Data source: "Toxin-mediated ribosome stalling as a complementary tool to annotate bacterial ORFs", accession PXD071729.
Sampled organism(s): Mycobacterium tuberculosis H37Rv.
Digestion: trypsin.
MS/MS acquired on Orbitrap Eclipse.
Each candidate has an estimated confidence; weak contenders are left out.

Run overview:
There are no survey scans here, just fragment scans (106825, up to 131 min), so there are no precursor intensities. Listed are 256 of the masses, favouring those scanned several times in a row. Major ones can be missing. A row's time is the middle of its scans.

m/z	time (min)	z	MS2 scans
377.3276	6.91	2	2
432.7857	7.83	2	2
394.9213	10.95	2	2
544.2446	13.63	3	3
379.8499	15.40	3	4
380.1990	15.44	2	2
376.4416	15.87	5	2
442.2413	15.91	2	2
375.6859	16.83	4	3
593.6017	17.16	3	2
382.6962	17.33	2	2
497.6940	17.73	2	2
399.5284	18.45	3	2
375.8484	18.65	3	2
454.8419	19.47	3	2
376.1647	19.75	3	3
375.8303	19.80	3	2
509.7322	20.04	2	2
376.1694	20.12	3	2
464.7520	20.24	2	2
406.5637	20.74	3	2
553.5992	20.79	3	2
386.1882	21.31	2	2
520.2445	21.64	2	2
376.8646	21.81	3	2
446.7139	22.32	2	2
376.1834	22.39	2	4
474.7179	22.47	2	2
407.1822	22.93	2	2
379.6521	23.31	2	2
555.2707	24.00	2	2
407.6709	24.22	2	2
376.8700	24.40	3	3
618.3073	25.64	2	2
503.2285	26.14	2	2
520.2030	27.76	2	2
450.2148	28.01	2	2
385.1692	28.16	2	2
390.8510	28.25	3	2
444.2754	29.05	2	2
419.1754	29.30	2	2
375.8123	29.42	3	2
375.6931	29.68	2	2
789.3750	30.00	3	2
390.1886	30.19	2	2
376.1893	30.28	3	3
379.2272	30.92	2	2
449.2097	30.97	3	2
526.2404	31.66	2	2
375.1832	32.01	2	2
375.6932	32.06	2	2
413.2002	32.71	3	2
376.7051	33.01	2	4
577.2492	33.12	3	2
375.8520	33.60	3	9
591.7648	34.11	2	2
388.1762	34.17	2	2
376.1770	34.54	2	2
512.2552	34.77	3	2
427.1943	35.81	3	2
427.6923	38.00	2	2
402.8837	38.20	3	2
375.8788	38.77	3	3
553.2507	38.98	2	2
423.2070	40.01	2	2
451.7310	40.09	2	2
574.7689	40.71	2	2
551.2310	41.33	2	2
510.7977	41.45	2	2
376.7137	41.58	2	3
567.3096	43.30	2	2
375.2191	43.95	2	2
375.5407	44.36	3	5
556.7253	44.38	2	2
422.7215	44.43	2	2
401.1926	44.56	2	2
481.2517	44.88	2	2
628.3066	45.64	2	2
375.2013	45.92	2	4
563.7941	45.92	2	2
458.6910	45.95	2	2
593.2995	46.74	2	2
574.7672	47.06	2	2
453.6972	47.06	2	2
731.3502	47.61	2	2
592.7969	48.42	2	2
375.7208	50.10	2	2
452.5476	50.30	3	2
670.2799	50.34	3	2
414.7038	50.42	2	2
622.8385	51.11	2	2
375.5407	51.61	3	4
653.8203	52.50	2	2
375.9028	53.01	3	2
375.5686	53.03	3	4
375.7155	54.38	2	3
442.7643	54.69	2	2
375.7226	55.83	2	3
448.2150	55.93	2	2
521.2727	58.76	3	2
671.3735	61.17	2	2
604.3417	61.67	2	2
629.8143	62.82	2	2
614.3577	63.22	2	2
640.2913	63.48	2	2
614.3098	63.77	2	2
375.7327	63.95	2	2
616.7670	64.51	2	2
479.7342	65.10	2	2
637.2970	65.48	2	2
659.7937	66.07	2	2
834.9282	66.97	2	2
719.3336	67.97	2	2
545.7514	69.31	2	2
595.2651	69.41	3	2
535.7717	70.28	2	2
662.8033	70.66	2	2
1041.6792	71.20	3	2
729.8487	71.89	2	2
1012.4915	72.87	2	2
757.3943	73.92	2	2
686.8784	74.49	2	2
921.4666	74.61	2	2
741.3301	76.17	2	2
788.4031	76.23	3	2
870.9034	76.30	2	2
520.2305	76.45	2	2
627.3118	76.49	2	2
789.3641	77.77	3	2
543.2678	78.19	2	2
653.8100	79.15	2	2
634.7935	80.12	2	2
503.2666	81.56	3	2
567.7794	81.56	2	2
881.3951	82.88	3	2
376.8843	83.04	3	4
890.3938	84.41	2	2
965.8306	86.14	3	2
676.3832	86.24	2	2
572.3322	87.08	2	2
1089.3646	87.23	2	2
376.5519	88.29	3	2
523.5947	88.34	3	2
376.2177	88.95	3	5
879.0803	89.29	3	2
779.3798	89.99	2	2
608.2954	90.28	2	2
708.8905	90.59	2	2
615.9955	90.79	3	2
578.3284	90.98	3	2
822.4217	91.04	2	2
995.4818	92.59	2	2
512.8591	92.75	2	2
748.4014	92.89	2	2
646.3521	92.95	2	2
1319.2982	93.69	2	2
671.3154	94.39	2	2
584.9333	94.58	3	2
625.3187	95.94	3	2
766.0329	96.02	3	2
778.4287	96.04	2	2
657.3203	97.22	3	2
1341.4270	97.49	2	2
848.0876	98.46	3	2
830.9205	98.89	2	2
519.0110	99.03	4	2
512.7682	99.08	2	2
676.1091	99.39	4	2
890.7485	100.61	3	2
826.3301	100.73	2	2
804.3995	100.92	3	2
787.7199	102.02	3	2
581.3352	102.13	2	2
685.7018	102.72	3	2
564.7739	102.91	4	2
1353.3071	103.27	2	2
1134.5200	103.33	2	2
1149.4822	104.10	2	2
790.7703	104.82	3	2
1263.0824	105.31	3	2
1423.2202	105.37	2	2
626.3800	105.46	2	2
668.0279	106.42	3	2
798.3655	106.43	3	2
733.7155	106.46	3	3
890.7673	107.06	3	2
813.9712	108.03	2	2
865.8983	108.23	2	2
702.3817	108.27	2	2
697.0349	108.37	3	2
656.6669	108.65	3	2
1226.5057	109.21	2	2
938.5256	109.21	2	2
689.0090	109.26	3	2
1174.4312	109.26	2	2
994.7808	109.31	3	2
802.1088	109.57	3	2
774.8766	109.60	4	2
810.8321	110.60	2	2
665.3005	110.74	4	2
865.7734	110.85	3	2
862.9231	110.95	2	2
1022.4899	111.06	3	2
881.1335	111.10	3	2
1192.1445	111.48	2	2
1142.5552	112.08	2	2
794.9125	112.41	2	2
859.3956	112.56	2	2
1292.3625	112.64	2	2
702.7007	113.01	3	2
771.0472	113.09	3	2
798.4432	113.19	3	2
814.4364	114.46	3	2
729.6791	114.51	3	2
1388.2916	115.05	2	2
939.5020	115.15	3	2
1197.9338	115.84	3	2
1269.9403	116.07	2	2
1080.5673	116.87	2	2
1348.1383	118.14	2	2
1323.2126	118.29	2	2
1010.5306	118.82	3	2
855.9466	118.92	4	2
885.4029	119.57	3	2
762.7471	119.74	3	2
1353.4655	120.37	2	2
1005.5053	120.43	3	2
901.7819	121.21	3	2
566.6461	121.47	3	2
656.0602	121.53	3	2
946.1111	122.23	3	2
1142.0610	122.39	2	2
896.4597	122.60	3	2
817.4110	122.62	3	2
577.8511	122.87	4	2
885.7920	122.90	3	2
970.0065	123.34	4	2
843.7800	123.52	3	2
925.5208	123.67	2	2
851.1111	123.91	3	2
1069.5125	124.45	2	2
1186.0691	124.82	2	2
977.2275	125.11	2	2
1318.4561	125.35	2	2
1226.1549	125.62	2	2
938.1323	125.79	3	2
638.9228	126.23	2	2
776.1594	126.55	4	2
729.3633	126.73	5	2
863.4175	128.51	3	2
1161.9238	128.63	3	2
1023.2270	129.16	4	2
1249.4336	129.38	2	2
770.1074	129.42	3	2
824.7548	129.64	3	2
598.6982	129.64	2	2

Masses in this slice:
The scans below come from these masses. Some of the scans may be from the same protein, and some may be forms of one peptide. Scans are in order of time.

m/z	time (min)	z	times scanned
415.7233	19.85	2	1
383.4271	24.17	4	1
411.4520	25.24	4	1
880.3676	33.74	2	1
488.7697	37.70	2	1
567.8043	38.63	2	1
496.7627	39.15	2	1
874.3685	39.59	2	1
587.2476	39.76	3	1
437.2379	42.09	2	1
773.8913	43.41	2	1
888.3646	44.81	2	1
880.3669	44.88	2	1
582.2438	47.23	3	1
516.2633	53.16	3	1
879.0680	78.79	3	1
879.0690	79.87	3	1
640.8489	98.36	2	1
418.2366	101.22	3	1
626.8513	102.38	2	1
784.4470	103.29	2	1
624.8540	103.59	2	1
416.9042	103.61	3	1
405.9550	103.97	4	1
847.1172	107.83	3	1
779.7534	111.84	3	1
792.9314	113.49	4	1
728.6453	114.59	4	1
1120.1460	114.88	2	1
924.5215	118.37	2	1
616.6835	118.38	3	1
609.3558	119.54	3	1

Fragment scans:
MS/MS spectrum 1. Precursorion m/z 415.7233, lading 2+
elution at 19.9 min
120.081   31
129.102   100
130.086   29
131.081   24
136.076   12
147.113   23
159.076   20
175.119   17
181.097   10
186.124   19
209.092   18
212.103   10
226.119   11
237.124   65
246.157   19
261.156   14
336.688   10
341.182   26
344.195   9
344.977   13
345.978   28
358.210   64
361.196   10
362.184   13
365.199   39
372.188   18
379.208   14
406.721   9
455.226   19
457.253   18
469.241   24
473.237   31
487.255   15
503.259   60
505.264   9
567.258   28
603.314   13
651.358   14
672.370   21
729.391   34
Explained peaks:
147.113 → y1 +K
261.156 → y2 +N
358.210 → y3 +P
487.255 → y4 +E
672.370 → y6 +GK
336.688 → y6 2+
729.391 → y7 +G
365.199 → y7 2+
159.076 → b2 +TG
344.195 → b4 +GK
473.237 → b5 +E
237.124 → b5 2+
129.102 → y1-H2O
130.086 → y1-NH3
341.182 → y3-NH3
469.241 → y4-H2O
455.226 → b5-H2O
131.081 → a2
406.721 → precursor-H2O 2+
186.124 → internal GK
212.103 → internal PN
372.188 → internal GGKE
Peptide: TGGKEPNK, probability 0.99
Protein: Chaperone protein DnaK (dnaK, P9WMJ9)

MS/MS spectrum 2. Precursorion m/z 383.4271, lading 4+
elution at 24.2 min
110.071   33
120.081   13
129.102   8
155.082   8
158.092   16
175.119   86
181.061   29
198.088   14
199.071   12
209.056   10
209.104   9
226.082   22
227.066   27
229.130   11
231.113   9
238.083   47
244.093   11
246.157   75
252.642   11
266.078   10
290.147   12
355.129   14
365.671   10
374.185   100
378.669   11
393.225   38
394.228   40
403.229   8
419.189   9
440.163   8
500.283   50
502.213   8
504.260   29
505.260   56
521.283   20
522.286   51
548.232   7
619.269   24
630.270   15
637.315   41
Explained peaks:
175.119 → y1 +R
290.147 → y2 +D
419.189 → y3 +E
548.232 → y4 +E
619.269 → y5 +A
378.669 → y6 2+ +H
158.092 → y1-NH3
110.071 → imm(H)
Peptide: M[+15.9949]IKDAEAHAEEDR, probability 0.99
Protein: Chaperone protein DnaK (dnaK, P9WMJ9)

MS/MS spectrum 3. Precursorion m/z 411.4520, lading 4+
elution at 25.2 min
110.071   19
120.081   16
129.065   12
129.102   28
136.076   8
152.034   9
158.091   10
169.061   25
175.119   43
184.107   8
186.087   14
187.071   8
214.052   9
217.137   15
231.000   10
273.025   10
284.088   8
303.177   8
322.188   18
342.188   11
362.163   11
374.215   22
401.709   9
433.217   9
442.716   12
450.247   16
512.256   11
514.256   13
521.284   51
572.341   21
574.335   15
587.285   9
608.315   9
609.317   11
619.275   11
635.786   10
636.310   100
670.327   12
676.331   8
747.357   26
Explained peaks:
676.331 → y5
747.357 → y6 +A
442.716 → y7 2+ +H
635.786 → y11 2+
129.102 → y1-H2O
670.327 → b6-H2O
217.137 → a2
110.071 → imm(H)
Peptide: MIKDAEAHAEEDRK, probability 0.90
Protein: Chaperone protein DnaK (dnaK, P9WMJ9)

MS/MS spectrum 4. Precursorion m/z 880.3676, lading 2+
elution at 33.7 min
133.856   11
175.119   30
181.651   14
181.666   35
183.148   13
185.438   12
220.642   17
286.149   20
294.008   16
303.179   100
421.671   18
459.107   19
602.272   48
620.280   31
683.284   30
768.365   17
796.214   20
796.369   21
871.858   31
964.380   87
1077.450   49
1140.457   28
Explained peaks:
175.119 → y1 +R
303.179 → y2 +Q
620.280 → y4 +W[+15.9949]D
964.380 → y8
1077.450 → y9 +L
683.284 → b7
796.369 → b8 +L
1140.457 → b12
286.149 → y2-NH3
602.272 → y4-H2O
768.365 → a8
871.858 → precursor-NH3 2+
Peptide: ATSGDNHLGGDDW[+15.9949]DQR, probability 0.40 or none of these, probability 0.60
Protein: Chaperone protein DnaK (dnaK, P9WMJ9), if the peptide is right

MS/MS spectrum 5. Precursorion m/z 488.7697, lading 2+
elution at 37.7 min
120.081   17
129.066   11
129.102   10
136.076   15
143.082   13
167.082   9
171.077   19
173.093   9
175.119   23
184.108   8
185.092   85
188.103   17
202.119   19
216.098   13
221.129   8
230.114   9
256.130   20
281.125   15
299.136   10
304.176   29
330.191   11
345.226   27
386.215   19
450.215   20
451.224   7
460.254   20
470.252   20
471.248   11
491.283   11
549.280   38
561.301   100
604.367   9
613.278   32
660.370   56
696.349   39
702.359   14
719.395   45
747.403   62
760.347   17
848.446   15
Explained peaks:
491.283 → y4
604.367 → y5 +L
719.395 → y6 +D
129.102 → y1-H2O
702.359 → y6-NH3
Peptide: SGIDLTKDK, probability 0.80 or none of these, probability 0.20
Protein: Chaperone protein DnaK (dnaK, P9WMJ9), if the peptide is right

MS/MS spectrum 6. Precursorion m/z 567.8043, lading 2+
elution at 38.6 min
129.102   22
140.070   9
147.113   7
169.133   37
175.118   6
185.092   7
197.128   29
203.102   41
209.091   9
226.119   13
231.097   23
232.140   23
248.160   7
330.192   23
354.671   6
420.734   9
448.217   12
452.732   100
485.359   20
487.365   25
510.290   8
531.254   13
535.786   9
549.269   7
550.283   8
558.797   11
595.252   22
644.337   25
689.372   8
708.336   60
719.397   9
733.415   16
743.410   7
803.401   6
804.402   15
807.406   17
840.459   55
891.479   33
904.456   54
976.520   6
Explained peaks:
147.113 → y1 +K
719.397 → y6
976.520 → y9 +SGI
644.337 → b7
129.102 → y1-H2O
558.797 → precursor-H2O 2+
Peptide: GTSGIDLTKDK, probability 0.90
Protein: Chaperone protein DnaK (dnaK, P9WMJ9)
Probably mixed in: TEPVIM[+15.9949]TDGR (2+, m/z 567.78): y1 175.118, b2 231.097, y2 232.140, y4 448.217, y5 595.252, y6 708.336, y7 807.406, y8 904.456

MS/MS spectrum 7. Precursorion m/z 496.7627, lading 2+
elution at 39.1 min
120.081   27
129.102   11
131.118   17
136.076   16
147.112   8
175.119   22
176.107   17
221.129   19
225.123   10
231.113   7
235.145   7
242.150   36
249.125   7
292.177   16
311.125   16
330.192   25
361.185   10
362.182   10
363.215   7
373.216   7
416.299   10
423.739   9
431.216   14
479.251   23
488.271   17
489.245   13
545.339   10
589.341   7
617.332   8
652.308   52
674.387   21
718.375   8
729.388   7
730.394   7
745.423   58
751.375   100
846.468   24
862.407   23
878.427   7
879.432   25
Explained peaks:
175.119 → y1 +R
361.185 → y3 +GE
489.245 → y4 +Q
652.308 → y5 +Y
751.375 → y6 +V
879.432 → y7 +Q
242.150 → b2 +IQ
862.407 → y7-NH3
431.216 → y7-H2O 2+
225.123 → b2-NH3
136.076 → imm(Y)
Peptide: IQVYQGER, probability 0.99
Protein: Chaperone protein DnaK (dnaK, P9WMJ9)

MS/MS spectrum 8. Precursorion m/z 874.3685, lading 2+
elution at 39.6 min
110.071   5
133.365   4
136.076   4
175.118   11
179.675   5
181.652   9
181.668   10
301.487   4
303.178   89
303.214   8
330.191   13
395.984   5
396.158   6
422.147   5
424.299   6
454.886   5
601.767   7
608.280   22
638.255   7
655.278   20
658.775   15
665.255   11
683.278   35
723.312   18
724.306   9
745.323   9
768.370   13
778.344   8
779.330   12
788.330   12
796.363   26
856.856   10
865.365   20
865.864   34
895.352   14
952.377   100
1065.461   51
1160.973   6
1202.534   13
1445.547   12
Explained peaks:
175.118 → y1 +R
303.178 → y2 +Q
608.280 → y4 +W[+3.9949]D
723.312 → y5 +D
895.352 → y7 +GD
952.377 → y8 +G
1065.461 → y9 +L
1202.534 → y10 +H
601.767 → y10 2+
658.775 → y11 2+ +N
788.330 → y14 2+ +SGD
683.278 → b7
796.363 → b8 +L
1445.547 → b14
665.255 → b7-H2O
778.344 → b8-H2O
779.330 → b8-NH3
655.278 → a7
768.370 → a8
865.365 → precursor-H2O 2+
865.864 → precursor-NH3 2+
110.071 → imm(H)
Peptide: ATSGDNHLGGDDW[+3.9949]DQR, probability 0.90
Protein: Chaperone protein DnaK (dnaK, P9WMJ9)

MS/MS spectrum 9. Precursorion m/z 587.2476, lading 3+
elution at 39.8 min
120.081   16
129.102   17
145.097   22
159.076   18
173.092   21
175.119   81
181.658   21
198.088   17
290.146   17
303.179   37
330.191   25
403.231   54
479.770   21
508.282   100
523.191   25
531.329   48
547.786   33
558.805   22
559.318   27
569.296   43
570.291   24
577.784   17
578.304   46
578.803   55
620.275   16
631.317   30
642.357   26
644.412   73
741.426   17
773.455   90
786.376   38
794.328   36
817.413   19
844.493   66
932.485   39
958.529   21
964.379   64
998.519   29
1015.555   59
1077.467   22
Explained peaks:
175.119 → y1 +R
303.179 → y2 +Q
620.275 → y4 +W[+15.9949]D
964.379 → y8
1077.467 → y9 +L
794.328 → y14 2+
173.092 → b2 +AT
145.097 → a2
Peptide: ATSGDNHLGGDDW[+15.9949]DQR, probability 0.40 or none of these, probability 0.60
Protein: Chaperone protein DnaK (dnaK, P9WMJ9), if the peptide is right

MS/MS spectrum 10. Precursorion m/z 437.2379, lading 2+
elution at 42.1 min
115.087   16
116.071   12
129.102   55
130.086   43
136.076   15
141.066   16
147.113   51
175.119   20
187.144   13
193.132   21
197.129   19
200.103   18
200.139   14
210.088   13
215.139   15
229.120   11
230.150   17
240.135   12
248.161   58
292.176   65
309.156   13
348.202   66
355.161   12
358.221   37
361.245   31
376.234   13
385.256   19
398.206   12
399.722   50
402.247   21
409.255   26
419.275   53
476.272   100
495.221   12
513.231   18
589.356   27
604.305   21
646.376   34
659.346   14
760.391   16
Explained peaks:
147.113 → y1 +K
248.161 → y2 +T
361.245 → y3 +L
476.272 → y4 +D
589.356 → y5 +I
646.376 → y6 +G
141.066 → b2 +GT[-18.0106]
398.206 → b5 +SGI
513.231 → b6 +D
129.102 → y1-H2O
130.086 → y1-NH3
230.150 → y2-H2O
399.722 → y8-H2O 2+
210.088 → b3-H2O
495.221 → b6-H2O
200.103 → a3
187.144 → internal LT-CO
197.129 → internal LT-H2O
215.139 → internal LT
229.120 → internal ID
Peptide: GT[-18.0106]SGIDLTK, probability 0.85 or none of these, probability 0.15
Protein: Chaperone protein DnaK (dnaK, P9WMJ9)

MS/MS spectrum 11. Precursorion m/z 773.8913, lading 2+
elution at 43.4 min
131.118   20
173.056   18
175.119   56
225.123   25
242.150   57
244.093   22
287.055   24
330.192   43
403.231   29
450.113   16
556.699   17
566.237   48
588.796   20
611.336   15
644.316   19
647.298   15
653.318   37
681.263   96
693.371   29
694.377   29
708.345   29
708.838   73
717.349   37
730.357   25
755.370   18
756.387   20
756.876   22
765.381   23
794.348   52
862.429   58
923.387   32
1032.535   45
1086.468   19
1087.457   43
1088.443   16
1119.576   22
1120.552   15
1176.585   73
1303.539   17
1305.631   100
Explained peaks:
175.119 → y1 +R
403.231 → y3 +ID
647.298 → y5 +ED
862.429 → y7 +SK
1032.535 → y9 +GL
1119.576 → y10 +S
1176.585 → y11 +G
588.796 → y11 2+
1305.631 → y12 +E
653.318 → y12 2+
717.349 → y13 2+ +Q
242.150 → b2 +IQ
644.316 → y12-H2O 2+
708.345 → y13-H2O 2+
708.838 → y13-NH3 2+
225.123 → b2-NH3
765.381 → precursor-NH3 2+
Peptide: IQEGSGLSKEDIDR, probability 0.99
Protein: Chaperone protein DnaK (dnaK, P9WMJ9)

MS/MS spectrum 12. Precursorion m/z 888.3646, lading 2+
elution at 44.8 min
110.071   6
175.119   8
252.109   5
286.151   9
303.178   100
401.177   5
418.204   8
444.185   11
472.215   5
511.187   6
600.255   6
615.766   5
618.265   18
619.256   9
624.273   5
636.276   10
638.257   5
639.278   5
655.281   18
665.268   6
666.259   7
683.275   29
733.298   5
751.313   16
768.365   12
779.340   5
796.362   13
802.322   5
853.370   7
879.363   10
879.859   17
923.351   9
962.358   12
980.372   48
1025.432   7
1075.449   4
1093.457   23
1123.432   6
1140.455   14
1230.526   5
Relative to scan 8, this peptide measures about 27.99 Da heavier. Shared peaks include scan 8's b7, b8, y1 and y2. Moved by the same mass: that scan's y4 to 636.276, y5 to 751.313, y7 to 923.351, y8 to 980.372, y9 to 1093.457.
Explained peaks:
175.119 → y1 +R
303.178 → y2 +Q
418.204 → y3 +D
636.276 → y4 +W[+31.9898]
751.313 → y5 +D
923.351 → y7 +GD
980.372 → y8 +G
1093.457 → y9 +L
1230.526 → y10 +H
615.766 → y10 2+
802.322 → y14 2+
683.275 → b7
796.362 → b8 +L
853.370 → b9 +G
1025.432 → b11 +GD
1140.455 → b12 +D
286.151 → y2-NH3
401.177 → y3-NH3
618.265 → y4-H2O
619.256 → y4-NH3
733.298 → y5-H2O
962.358 → y8-H2O
1075.449 → y9-H2O
665.268 → b7-H2O
666.259 → b7-NH3
779.340 → b8-NH3
1123.432 → b12-NH3
655.281 → a7
768.365 → a8
879.363 → precursor-H2O 2+
879.859 → precursor-NH3 2+
252.109 → internal NH
110.071 → imm(H)
Peptide: ATSGDNHLGGDDW[+31.9898]DQR, probability 0.90
Protein: Chaperone protein DnaK (dnaK, P9WMJ9)

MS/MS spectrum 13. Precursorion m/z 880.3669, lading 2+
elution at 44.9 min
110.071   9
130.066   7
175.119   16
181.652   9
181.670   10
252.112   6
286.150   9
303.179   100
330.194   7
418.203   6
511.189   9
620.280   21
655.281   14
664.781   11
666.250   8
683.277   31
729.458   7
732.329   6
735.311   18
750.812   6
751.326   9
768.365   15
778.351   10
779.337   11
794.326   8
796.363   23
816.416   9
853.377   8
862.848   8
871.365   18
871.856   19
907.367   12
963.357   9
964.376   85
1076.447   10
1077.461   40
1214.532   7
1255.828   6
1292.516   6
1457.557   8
Against scan 8, the neutral mass is about 12.00 Da heavier. The peaks in common include that scan's b7, b8, y1 and y2. Moved by the same mass: scan 8's b14 to 1457.557, y4 to 620.280, y5 to 735.311, y7 to 907.367, y8 to 964.376.
Explained peaks:
175.119 → y1 +R
303.179 → y2 +Q
418.203 → y3 +D
620.280 → y4 +W[+15.9949]
735.311 → y5 +D
907.367 → y7 +GD
964.376 → y8 +G
1077.461 → y9 +L
1214.532 → y10 +H
664.781 → y11 2+ +N
750.812 → y13 2+ +GD
794.326 → y14 2+ +S
683.277 → b7
796.363 → b8 +L
853.377 → b9 +G
1457.557 → b14
286.150 → y2-NH3
666.250 → b7-NH3
778.351 → b8-H2O
779.337 → b8-NH3
655.281 → a7
768.365 → a8
871.365 → precursor-H2O 2+
871.856 → precursor-NH3 2+
252.112 → internal NH
110.071 → imm(H)
Peptide: ATSGDNHLGGDDW[+15.9949]DQR, probability 0.90
Protein: Chaperone protein DnaK (dnaK, P9WMJ9)

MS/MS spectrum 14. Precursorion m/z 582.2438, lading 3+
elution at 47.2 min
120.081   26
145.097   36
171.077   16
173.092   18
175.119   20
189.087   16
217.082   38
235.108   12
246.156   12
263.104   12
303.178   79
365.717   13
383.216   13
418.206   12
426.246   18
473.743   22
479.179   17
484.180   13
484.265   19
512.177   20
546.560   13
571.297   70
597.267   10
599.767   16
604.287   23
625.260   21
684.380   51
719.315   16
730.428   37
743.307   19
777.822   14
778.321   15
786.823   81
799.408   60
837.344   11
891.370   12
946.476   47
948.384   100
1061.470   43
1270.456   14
Compared with scan 8, this peptide measures about 3.01 Da lighter. The peaks in common include scan 8's y1 and y2. Moved by the same mass, divided by the ion's charge: scan 8's y14 2+ to 786.823.
Explained peaks:
175.119 → y1 +R
303.178 → y2 +Q
418.206 → y3 +D
604.287 → y4 +W
719.315 → y5 +D
891.370 → y7 +GD
948.384 → y8 +G
1061.470 → y9 +L
599.767 → y10 2+ +H
743.307 → y13 2+ +GDN[+0.9840]
786.823 → y14 2+ +S
837.344 → y15 2+ +T
173.092 → b2 +AT
777.822 → y14-H2O 2+
145.097 → a2
171.077 → internal TS-H2O
189.087 → internal TS
778.321 → y14-H2O 2+ iso1
Peptide: ATSGDN[+0.9840]HLGGDDWDQR, probability 0.95
Protein: Chaperone protein DnaK (dnaK, P9WMJ9)

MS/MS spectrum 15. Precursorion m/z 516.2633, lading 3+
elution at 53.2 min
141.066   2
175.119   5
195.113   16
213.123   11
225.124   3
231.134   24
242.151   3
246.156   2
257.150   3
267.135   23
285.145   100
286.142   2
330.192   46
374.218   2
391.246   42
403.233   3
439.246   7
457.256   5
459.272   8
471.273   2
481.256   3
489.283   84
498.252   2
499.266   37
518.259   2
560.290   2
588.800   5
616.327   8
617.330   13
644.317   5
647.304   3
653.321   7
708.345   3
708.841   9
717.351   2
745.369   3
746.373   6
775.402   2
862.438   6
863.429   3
The same neutral mass as scan 11, in a different charge state, but 10 min later. Recurring here: that scan's b2, y1, y3, y5, y7, y11 2+, y12 2+ and y13 2+.
Explained peaks:
175.119 → y1 +R
403.233 → y3 +ID
518.259 → y4 +D
647.304 → y5 +E
775.402 → y6 +K
862.438 → y7 +S
560.290 → y10 2+ +SGL
588.800 → y11 2+ +G
653.321 → y12 2+ +E
717.351 → y13 2+ +Q
242.151 → b2 +IQ
644.317 → y12-H2O 2+
708.345 → y13-H2O 2+
708.841 → y13-NH3 2+
225.124 → b2-NH3
Peptide: IQEGSGLSKEDIDR, probability 0.90
Protein: Chaperone protein DnaK (dnaK, P9WMJ9)

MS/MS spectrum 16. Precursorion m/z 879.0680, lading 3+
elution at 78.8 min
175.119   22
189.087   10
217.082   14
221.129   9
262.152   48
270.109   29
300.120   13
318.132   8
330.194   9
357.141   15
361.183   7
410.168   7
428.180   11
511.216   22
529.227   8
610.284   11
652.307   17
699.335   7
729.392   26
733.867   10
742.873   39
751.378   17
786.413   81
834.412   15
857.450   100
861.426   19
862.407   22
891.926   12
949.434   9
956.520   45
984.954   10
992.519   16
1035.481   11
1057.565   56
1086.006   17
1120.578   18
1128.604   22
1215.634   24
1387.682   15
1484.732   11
Compared with scan 7, the neutral mass is about 1642.67 Da heavier. Recurring here: scan 7's y1, y3, y5 and y6.
Explained peaks:
175.119 → y1 +R
361.183 → y3 +GE
652.307 → y5 +YQ
751.378 → y6 +V
992.519 → y8 +IQ
1120.578 → y9 +Q
891.926 → y15 2+
949.434 → y16 2+ +D
984.954 → y17 2+ +A
1035.481 → y18 2+ +T
1086.006 → y19 2+ +T
217.082 → b2 +SE
318.132 → b3 +T
861.426 → y7-H2O
862.407 → y7-NH3
300.120 → b3-H2O
189.087 → a2
Peptide: SETFTTADDNQPSVQIQVYQGER and a sodium ion in place of a proton (+21.982 Da), position not fixed by the fragments, probability 0.90
Protein: Chaperone protein DnaK (dnaK, P9WMJ9)

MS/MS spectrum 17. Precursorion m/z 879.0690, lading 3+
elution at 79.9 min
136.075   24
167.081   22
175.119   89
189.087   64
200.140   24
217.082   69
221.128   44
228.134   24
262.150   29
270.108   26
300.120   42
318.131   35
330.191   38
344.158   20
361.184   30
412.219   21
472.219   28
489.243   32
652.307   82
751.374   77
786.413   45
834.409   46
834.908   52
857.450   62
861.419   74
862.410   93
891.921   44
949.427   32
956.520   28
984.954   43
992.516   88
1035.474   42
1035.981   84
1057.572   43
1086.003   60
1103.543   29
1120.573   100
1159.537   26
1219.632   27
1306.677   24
The same precursor as scan 16. Shared peaks include scan 16's y6, y8, y9, y15 2+, y16 2+, y17 2+, y18 2+ and y19 2+.
Explained peaks:
175.119 → y1 +R
361.184 → y3 +GE
489.243 → y4 +Q
652.307 → y5 +Y
751.374 → y6 +V
992.516 → y8 +IQ
1120.573 → y9 +Q
1219.632 → y10 +V
1306.677 → y11 +S
891.921 → y15 2+
949.427 → y16 2+ +D
984.954 → y17 2+ +A
1035.474 → y18 2+ +T
1086.003 → y19 2+ +T
1159.537 → y20 2+ +F
217.082 → b2 +SE
318.131 → b3 +T
344.158 → y3-NH3
472.219 → y4-NH3
861.419 → y7-H2O
862.410 → y7-NH3
1103.543 → y9-NH3
300.120 → b3-H2O
189.087 → a2
200.140 → internal VQ-CO
228.134 → internal VQ
412.219 → internal QPSV
136.075 → imm(Y)
1035.981 → y18 2+ iso1
Peptide: SETFTTADDNQPSVQIQVYQGER with a sodium ion in place of a proton (+21.982 Da) (unlocalised), probability 0.90
Protein: Chaperone protein DnaK (dnaK, P9WMJ9)

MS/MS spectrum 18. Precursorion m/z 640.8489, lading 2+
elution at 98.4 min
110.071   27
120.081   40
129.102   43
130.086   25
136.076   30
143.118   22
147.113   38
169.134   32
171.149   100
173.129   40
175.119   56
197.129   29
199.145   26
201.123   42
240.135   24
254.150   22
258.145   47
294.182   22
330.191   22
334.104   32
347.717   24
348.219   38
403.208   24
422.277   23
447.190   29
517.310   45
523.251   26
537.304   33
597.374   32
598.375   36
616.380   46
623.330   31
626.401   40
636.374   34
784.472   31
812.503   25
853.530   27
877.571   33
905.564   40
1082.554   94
Explained peaks:
147.113 → y1 +K
294.182 → y2 +F
422.277 → y3 +K
537.304 → y4 +D
636.374 → y5 +V
1082.554 → y8 +DW[+31.9898]L
199.145 → b2 +VV
129.102 → y1-H2O
130.086 → y1-NH3
171.149 → a2
447.190 → internal DW[+31.9898]L
120.081 → imm(F)
Peptide: VVDW[+31.9898]LVDKFK, probability 0.85 or none of these, probability 0.15
Protein: Chaperone protein DnaK (dnaK, P9WMJ9)

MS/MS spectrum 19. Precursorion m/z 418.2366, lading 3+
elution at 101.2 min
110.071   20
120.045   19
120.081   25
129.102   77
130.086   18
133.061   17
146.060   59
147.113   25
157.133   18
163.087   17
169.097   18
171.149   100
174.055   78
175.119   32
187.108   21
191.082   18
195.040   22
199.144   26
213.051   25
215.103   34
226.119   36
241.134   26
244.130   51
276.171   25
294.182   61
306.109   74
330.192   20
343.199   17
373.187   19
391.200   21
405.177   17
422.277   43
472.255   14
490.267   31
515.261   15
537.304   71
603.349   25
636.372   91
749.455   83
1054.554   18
Against scan 18, this peptide measures about 28.00 Da lighter. Shared peaks include that scan's b2, y1, y2, y3, y4 and y5. Moved by the same mass: that scan's y8 to 1054.554.
Explained peaks:
147.113 → y1 +K
294.182 → y2 +F
422.277 → y3 +K
537.304 → y4 +D
636.372 → y5 +V
749.455 → y6 +L
1054.554 → y8 +DW[+3.9949]
199.144 → b2 +VV
129.102 → y1-H2O
130.086 → y1-NH3
276.171 → y2-H2O
171.149 → a2
343.199 → internal VDK
391.200 → internal DKF
405.177 → internal VDW[+3.9949]
490.267 → internal VDKF
120.081 → imm(F)
Peptide: VVDW[+3.9949]LVDKFK, probability 0.90
Protein: Chaperone protein DnaK (dnaK, P9WMJ9)

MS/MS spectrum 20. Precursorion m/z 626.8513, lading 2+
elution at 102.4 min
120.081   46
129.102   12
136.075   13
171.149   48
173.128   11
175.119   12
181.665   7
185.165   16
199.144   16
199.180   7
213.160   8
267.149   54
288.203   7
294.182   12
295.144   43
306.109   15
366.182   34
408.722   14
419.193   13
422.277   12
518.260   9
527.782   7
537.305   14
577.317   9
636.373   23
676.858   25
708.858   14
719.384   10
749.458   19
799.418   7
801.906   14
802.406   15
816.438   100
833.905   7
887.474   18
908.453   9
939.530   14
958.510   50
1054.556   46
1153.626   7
The same neutral mass as scan 19, in a different charge state. The peaks in common include scan 19's b2, y2, y3, y4, y5, y6 and y8.
Explained peaks:
294.182 → y2 +FK
422.277 → y3 +K
537.305 → y4 +D
636.373 → y5 +V
749.458 → y6 +L
939.530 → y7 +W[+3.9949]
1054.556 → y8 +D
527.782 → y8 2+
1153.626 → y9 +V
577.317 → y9 2+
199.144 → b2 +VV
129.102 → y1-H2O
171.149 → a2
419.193 → internal DW[+3.9949]L
518.260 → internal VDW[+3.9949]L
120.081 → imm(F)
Peptide: VVDW[+3.9949]LVDKFK, probability 0.90
Protein: Chaperone protein DnaK (dnaK, P9WMJ9)

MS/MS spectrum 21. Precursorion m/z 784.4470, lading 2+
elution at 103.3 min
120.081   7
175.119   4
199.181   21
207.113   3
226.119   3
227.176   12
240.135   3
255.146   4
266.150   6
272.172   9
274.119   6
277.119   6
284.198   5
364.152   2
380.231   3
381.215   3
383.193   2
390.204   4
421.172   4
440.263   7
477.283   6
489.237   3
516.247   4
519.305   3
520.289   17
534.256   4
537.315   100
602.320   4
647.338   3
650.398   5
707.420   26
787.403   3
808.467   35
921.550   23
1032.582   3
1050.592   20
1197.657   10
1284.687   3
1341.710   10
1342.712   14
Explained peaks:
175.119 → y1 +R
272.172 → y2 +P
440.263 → y4 +PA
537.315 → y5 +P
650.398 → y6 +I
707.420 → y7 +G
808.467 → y8 +T
921.550 → y9 +L
1050.592 → y10 +E
1197.657 → y11 +F
1284.687 → y12 +S
1341.710 → y13 +G
227.176 → b2 +LL
284.198 → b3 +G
647.338 → b6 +SFE
255.146 → y2-NH3
520.289 → y5-NH3
1032.582 → y10-H2O
199.181 → a2
266.150 → internal PPA
277.119 → internal FE
364.152 → internal SFE
390.204 → internal FEL
421.172 → internal GSFE
120.081 → imm(F)
1342.712 → y13 iso1
Peptide: LLGSFELTGIPPAPR, probability 0.99
Protein: Chaperone protein DnaK (dnaK, P9WMJ9)

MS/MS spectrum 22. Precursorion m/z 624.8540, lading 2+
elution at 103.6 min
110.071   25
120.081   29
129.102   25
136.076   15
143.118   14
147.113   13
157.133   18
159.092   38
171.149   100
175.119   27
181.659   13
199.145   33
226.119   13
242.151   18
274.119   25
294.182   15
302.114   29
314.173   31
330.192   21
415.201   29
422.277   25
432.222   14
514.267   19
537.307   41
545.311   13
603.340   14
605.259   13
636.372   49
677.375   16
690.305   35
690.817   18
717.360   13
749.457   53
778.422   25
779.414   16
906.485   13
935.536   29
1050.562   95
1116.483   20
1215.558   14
Relative to scan 19, the neutral mass is about 3.99 Da lighter. Recurring here: scan 19's b2, y1, y2, y3, y4, y5 and y6. Moved by the same mass: that scan's y8 to 1050.562.
Explained peaks:
147.113 → y1 +K
294.182 → y2 +F
422.277 → y3 +K
537.307 → y4 +D
636.372 → y5 +V
749.457 → y6 +L
935.536 → y7 +W
1050.562 → y8 +D
199.145 → b2 +VV
314.173 → b3 +D
129.102 → y1-H2O
171.149 → a2
274.119 → internal DW-CO
302.114 → internal DW
415.201 → internal DWL
514.267 → internal VDWL
120.081 → imm(F)
159.092 → imm(W)
Peptide: VVDWLVDKFK, probability 0.99
Protein: Chaperone protein DnaK (dnaK, P9WMJ9)

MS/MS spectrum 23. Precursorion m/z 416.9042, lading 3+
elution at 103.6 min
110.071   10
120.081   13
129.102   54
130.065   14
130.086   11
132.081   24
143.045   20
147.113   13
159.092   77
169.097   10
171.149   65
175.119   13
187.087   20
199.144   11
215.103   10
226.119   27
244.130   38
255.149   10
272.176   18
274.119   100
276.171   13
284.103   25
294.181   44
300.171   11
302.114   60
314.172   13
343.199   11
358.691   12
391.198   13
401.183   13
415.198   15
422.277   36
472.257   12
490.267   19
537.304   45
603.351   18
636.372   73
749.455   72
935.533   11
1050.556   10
Same neutral mass as scan 22, in a different charge state and at about the same time. Shared peaks include that scan's y1, y2, y3, y4, y5, y6, y7 and y8.
Explained peaks:
147.113 → y1 +K
294.181 → y2 +F
422.277 → y3 +K
537.304 → y4 +D
636.372 → y5 +V
749.455 → y6 +L
935.533 → y7 +W
1050.556 → y8 +D
199.144 → b2 +VV
314.172 → b3 +D
129.102 → y1-H2O
130.086 → y1-NH3
276.171 → y2-H2O
171.149 → a2
215.103 → internal VD
244.130 → internal DK
272.176 → internal WL-CO
274.119 → internal DW-CO
300.171 → internal WL
302.114 → internal DW
343.199 → internal VDK
391.198 → internal DKF
401.183 → internal VDW
415.198 → internal DWL
490.267 → internal VDKF
120.081 → imm(F)
159.092 → imm(W)
Peptide: VVDWLVDKFK, probability 0.99
Protein: Chaperone protein DnaK (dnaK, P9WMJ9)

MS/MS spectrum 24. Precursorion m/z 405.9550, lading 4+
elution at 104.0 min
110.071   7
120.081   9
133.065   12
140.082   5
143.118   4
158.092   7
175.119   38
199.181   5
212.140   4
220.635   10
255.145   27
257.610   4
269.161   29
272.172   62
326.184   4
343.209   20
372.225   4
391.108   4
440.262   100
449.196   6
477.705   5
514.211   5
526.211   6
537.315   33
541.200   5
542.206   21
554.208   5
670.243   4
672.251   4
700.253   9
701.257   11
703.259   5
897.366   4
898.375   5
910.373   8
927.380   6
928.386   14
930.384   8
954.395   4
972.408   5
Explained peaks:
175.119 → y1 +R
272.172 → y2 +P
343.209 → y3 +A
440.262 → y4 +P
220.635 → y4 2+
537.315 → y5 +P
269.161 → y5 2+
700.253 → b6
158.092 → y1-NH3
255.145 → y2-NH3
326.184 → y3-NH3
199.181 → a2
120.081 → imm(F)
Peptide: LLGSFELTGIPPAPR and an iron(III) ion in place of three protons (+52.911 Da), position not fixed by the fragments, probability 0.40 or none of these, probability 0.60
Protein: Chaperone protein DnaK (dnaK, P9WMJ9), if the peptide is right

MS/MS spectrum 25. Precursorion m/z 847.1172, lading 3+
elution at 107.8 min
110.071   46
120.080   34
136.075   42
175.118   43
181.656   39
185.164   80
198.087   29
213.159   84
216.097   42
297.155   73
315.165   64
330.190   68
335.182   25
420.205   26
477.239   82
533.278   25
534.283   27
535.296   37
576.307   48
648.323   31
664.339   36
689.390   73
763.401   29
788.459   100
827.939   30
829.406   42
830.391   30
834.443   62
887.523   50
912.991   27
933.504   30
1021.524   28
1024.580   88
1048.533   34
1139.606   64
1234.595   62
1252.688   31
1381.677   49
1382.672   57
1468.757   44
Explained peaks:
175.118 → y1 +R
477.239 → y5
576.307 → y6 +V
689.390 → y7 +L
788.459 → y8 +V
887.523 → y9 +V
1024.580 → y10 +H
1139.606 → y11 +D
1252.688 → y12 +I
1468.757 → y14 +SE
827.939 → y16 2+ +SV
912.991 → y18 2+ +GI
216.097 → b2 +QS
315.165 → b3 +V
198.087 → b2-H2O
297.155 → b3-H2O
185.164 → internal VI-CO
213.159 → internal VI
110.071 → imm(H)
Peptide: QSVIADTGISVSEIDHVVLVGGSTR, probability 0.99
Protein: Chaperone protein DnaK (dnaK, P9WMJ9)

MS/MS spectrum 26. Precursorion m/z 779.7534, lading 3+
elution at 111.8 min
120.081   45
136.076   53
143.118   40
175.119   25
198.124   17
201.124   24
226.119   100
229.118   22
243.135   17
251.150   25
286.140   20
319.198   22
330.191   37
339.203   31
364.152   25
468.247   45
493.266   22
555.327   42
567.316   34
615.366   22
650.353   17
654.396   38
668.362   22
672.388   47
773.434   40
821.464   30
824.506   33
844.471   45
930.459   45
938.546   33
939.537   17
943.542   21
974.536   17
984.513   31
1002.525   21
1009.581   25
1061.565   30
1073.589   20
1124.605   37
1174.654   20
Explained peaks:
319.198 → y3 +TAK
555.327 → y5 +HV
654.396 → y6 +V
824.506 → y8 +GI
938.546 → y9 +N
1009.581 → y10 +A
1124.605 → y11 +D
201.124 → y2-NH3
143.118 → a2
339.203 → internal IPQ
364.152 → internal TFD
468.247 → internal PQIE
567.316 → internal PQIEV
668.362 → internal PQIEVT
120.081 → imm(F)
Peptide: GIPQIEVTFDIDANGIVHVTAK, probability 0.90
Protein: Chaperone protein DnaK (dnaK, P9WMJ9)

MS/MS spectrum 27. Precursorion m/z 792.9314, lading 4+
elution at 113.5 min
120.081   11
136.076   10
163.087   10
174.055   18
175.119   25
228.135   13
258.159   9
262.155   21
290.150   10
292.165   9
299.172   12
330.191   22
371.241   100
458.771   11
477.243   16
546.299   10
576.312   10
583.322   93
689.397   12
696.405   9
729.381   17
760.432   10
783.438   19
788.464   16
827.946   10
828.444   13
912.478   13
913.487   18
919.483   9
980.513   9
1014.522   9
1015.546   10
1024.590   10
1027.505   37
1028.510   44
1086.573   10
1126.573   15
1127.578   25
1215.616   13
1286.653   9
Compared with scan 25, the neutral mass is about 629.37 Da heavier. Recurring here: scan 25's y1, y5, y6, y7, y8, y10 and y16 2+.
Explained peaks:
175.119 → y1 +R
477.243 → y5
576.312 → y6 +V
689.397 → y7 +L
788.464 → y8 +V
1024.590 → y10 +HV
827.946 → y16 2+
258.159 → b2 +TR
1015.546 → b19 2+
828.444 → b7-NH3
120.081 → imm(F)
Peptide: TRKPFQSVIADTGISVSEIDHVVLVGGSTR, probability 0.90
Protein: Chaperone protein DnaK (dnaK, P9WMJ9)
Probably mixed in: WVASVEELM[+15.9949]NAVDESIPDPVR (3+, m/z 791.39): y3 371.241, y5 583.322, y6 696.405, y7 783.438, y8 912.478, y9 1027.505, y10 1126.573

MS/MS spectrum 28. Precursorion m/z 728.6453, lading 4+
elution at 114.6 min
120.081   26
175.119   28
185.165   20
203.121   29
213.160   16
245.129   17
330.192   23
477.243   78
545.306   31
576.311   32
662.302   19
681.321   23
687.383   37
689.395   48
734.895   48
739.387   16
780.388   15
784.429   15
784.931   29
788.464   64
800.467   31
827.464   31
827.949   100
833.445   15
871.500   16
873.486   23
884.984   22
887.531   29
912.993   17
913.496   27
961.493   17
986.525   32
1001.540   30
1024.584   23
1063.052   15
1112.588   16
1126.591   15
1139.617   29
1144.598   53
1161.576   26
Compared with scan 27, this peptide measures about 257.14 Da lighter. The peaks in common include that scan's y1, y5, y6, y7, y8, y10 and y16 2+.
Explained peaks:
175.119 → y1 +R
477.243 → y5
576.311 → y6 +V
689.395 → y7 +L
788.464 → y8 +V
887.531 → y9 +V
1024.584 → y10 +H
1139.617 → y11 +D
734.895 → y14 2+ +SEI
784.429 → y15 2+ +V
827.949 → y16 2+ +S
912.993 → y18 2+ +GI
687.383 → b6
800.467 → b7 +I
871.500 → b8 +A
986.525 → b9 +D
1144.598 → b11 +TG
1126.591 → b11-H2O
185.165 → internal VI-CO
213.160 → internal VI
245.129 → internal PF
120.081 → imm(F)
913.496 → y18 2+ iso1
Peptide: KPFQSVIADTGISVSEIDHVVLVGGSTR, probability 0.99
Protein: Chaperone protein DnaK (dnaK, P9WMJ9)

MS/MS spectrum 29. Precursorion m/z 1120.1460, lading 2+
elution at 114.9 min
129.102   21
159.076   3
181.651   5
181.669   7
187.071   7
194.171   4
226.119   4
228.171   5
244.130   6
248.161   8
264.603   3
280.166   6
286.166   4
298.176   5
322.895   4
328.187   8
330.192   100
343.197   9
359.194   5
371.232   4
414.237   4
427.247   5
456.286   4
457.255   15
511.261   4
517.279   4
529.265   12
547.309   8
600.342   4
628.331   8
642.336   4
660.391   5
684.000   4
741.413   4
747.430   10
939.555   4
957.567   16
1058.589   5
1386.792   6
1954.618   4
Explained peaks:
248.161 → y2 +TK
547.309 → y5 +GIE
660.391 → y6 +L
747.430 → y7 +S
957.567 → y9 +PL
1058.589 → y10 +T
187.071 → b2 +GE
414.237 → b4 +VK
529.265 → b5 +D
628.331 → b6 +V
741.413 → b7 +L
129.102 → y1-H2O
359.194 → y3-H2O
939.555 → y9-H2O
511.261 → b5-H2O
159.076 → a2
280.166 → internal VTP-H2O
298.176 → internal VTP
328.187 → internal DVL
343.197 → internal VKD
371.232 → internal LSLG
Peptide: GEVKDVLLLDVTPLSLGIETK, probability 0.99
Protein: Chaperone protein DnaK (dnaK, P9WMJ9)

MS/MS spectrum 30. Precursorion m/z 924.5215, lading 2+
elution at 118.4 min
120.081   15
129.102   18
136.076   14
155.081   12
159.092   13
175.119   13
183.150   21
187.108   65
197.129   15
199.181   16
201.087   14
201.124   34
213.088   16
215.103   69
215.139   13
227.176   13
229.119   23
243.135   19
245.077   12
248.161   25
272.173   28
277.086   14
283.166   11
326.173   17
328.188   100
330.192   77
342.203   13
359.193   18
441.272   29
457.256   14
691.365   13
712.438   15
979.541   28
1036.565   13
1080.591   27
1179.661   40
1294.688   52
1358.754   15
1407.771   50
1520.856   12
Explained peaks: none made
Peptide: no reliable match

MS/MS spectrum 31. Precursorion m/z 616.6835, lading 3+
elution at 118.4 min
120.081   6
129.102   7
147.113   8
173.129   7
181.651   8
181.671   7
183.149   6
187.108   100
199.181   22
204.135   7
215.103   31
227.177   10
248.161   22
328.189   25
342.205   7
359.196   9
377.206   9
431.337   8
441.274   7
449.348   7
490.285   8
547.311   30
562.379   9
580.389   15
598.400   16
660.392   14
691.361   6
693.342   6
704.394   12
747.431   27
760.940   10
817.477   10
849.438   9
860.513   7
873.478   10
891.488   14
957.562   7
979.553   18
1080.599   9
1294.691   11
Against scan 29, this peptide measures about 391.25 Da lighter. Shared peaks include scan 29's y2, y5, y6, y7 and y9.
Explained peaks:
147.113 → y1 +K
248.161 → y2 +T
377.206 → y3 +E
490.285 → y4 +I
547.311 → y5 +G
660.392 → y6 +L
747.431 → y7 +S
860.513 → y8 +L
957.562 → y9 +P
1294.691 → y12 +D[+21.9819]VT
704.394 → y13 2+ +L
760.940 → y14 2+ +L
817.477 → y15 2+ +L
215.103 → b2 +DV
328.189 → b3 +L
441.274 → b4 +L
691.361 → b6 +LD[+21.9819]
891.488 → b8 +VT
129.102 → y1-H2O
359.196 → y3-H2O
873.478 → b8-H2O
187.108 → a2
199.181 → internal LL-CO
227.177 → internal LL
Peptide: DVLLLDVTPLSLGIETK with a sodium ion in place of a proton (+21.982 Da); the site is not settled, probability 0.90
Protein: Chaperone protein DnaK (dnaK, P9WMJ9)

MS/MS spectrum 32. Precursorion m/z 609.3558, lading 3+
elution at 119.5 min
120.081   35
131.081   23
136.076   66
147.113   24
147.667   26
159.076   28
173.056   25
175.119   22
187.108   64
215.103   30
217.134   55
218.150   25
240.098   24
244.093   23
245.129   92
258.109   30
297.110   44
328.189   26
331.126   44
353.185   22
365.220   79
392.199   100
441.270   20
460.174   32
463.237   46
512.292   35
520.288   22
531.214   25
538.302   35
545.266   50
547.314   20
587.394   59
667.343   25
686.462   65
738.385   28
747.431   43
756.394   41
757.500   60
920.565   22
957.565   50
Relative to scan 31, this peptide measures about 21.98 Da lighter. The peaks in common include that scan's b2, b3, b4, y1, y5, y7 and y9.
Explained peaks:
147.113 → y1 +K
547.314 → y5
747.431 → y7 +SL
957.565 → y9 +PL
215.103 → b2 +DV
328.189 → b3 +L
441.270 → b4 +L
187.108 → a2
Peptide: DVLLLDVTPLSLGIETK, probability 0.90
Protein: Chaperone protein DnaK (dnaK, P9WMJ9)

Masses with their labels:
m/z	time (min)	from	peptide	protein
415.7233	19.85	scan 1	TGGKEPNK	dnaK
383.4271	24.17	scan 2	M[+15.9949]IKDAEAHAEEDR	dnaK
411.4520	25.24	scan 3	MIKDAEAHAEEDRK	dnaK
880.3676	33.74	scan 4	ATSGDNHLGGDDW[+15.9949]DQR (only a guess)	dnaK, if the peptide is right
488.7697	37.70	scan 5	SGIDLTKDK (uncertain)	dnaK, if the peptide is right
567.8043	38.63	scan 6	GTSGIDLTKDK	dnaK
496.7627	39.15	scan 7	IQVYQGER	dnaK
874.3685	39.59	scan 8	ATSGDNHLGGDDW[+3.9949]DQR	dnaK
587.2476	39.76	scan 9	ATSGDNHLGGDDW[+15.9949]DQR (only a guess)	dnaK, if the peptide is right
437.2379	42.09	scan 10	GT[-18.0106]SGIDLTK	dnaK
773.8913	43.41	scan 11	IQEGSGLSKEDIDR	dnaK
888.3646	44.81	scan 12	ATSGDNHLGGDDW[+31.9898]DQR	dnaK
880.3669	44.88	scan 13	ATSGDNHLGGDDW[+15.9949]DQR	dnaK
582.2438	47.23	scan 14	ATSGDN[+0.9840]HLGGDDWDQR	dnaK
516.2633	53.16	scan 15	IQEGSGLSKEDIDR	dnaK
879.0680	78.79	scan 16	SETFTTADDNQPSVQIQVYQGER and a sodium ion in place of a proton (+21.982 Da), position not fixed by the fragments	dnaK
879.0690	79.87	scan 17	SETFTTADDNQPSVQIQVYQGER and a sodium ion in place of a proton (+21.982 Da), position not fixed by the fragments	dnaK
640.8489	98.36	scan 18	VVDW[+31.9898]LVDKFK	dnaK
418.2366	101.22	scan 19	VVDW[+3.9949]LVDKFK	dnaK
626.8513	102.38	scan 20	VVDW[+3.9949]LVDKFK	dnaK
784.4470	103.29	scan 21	LLGSFELTGIPPAPR	dnaK
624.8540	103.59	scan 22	VVDWLVDKFK	dnaK
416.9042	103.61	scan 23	VVDWLVDKFK	dnaK
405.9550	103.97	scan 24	LLGSFELTGIPPAPR and an iron(III) ion in place of three protons (+52.911 Da), position not fixed by the fragments (only a guess)	dnaK, if the peptide is right
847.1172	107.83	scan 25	QSVIADTGISVSEIDHVVLVGGSTR	dnaK
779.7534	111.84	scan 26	GIPQIEVTFDIDANGIVHVTAK	dnaK
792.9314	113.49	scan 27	TRKPFQSVIADTGISVSEIDHVVLVGGSTR	dnaK
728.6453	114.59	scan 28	KPFQSVIADTGISVSEIDHVVLVGGSTR	dnaK
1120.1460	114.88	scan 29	GEVKDVLLLDVTPLSLGIETK	dnaK
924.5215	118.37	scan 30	unknown	-
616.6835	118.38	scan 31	DVLLLDVTPLSLGIETK + a sodium ion in place of a proton (+21.982 Da) (site open)	dnaK
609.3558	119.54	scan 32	DVLLLDVTPLSLGIETK	dnaK

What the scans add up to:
- Scans 1, 2, 3, 6, 7, 8, 10, 11, 12, 13, 14, 15, 16, 17, 18, 19, 20, 21, 22, 23, 25, 26, 27, 28, 29, 31 and 32: 17 peptides of Chaperone protein DnaK (dnaK, P9WMJ9). These scans cover residues 192-228, 289-318, 330-337, 358-378, 397-419, 427-463 and 475-502 of its 625 residues. Scans 4, 5, 9 and 24 may belong here too.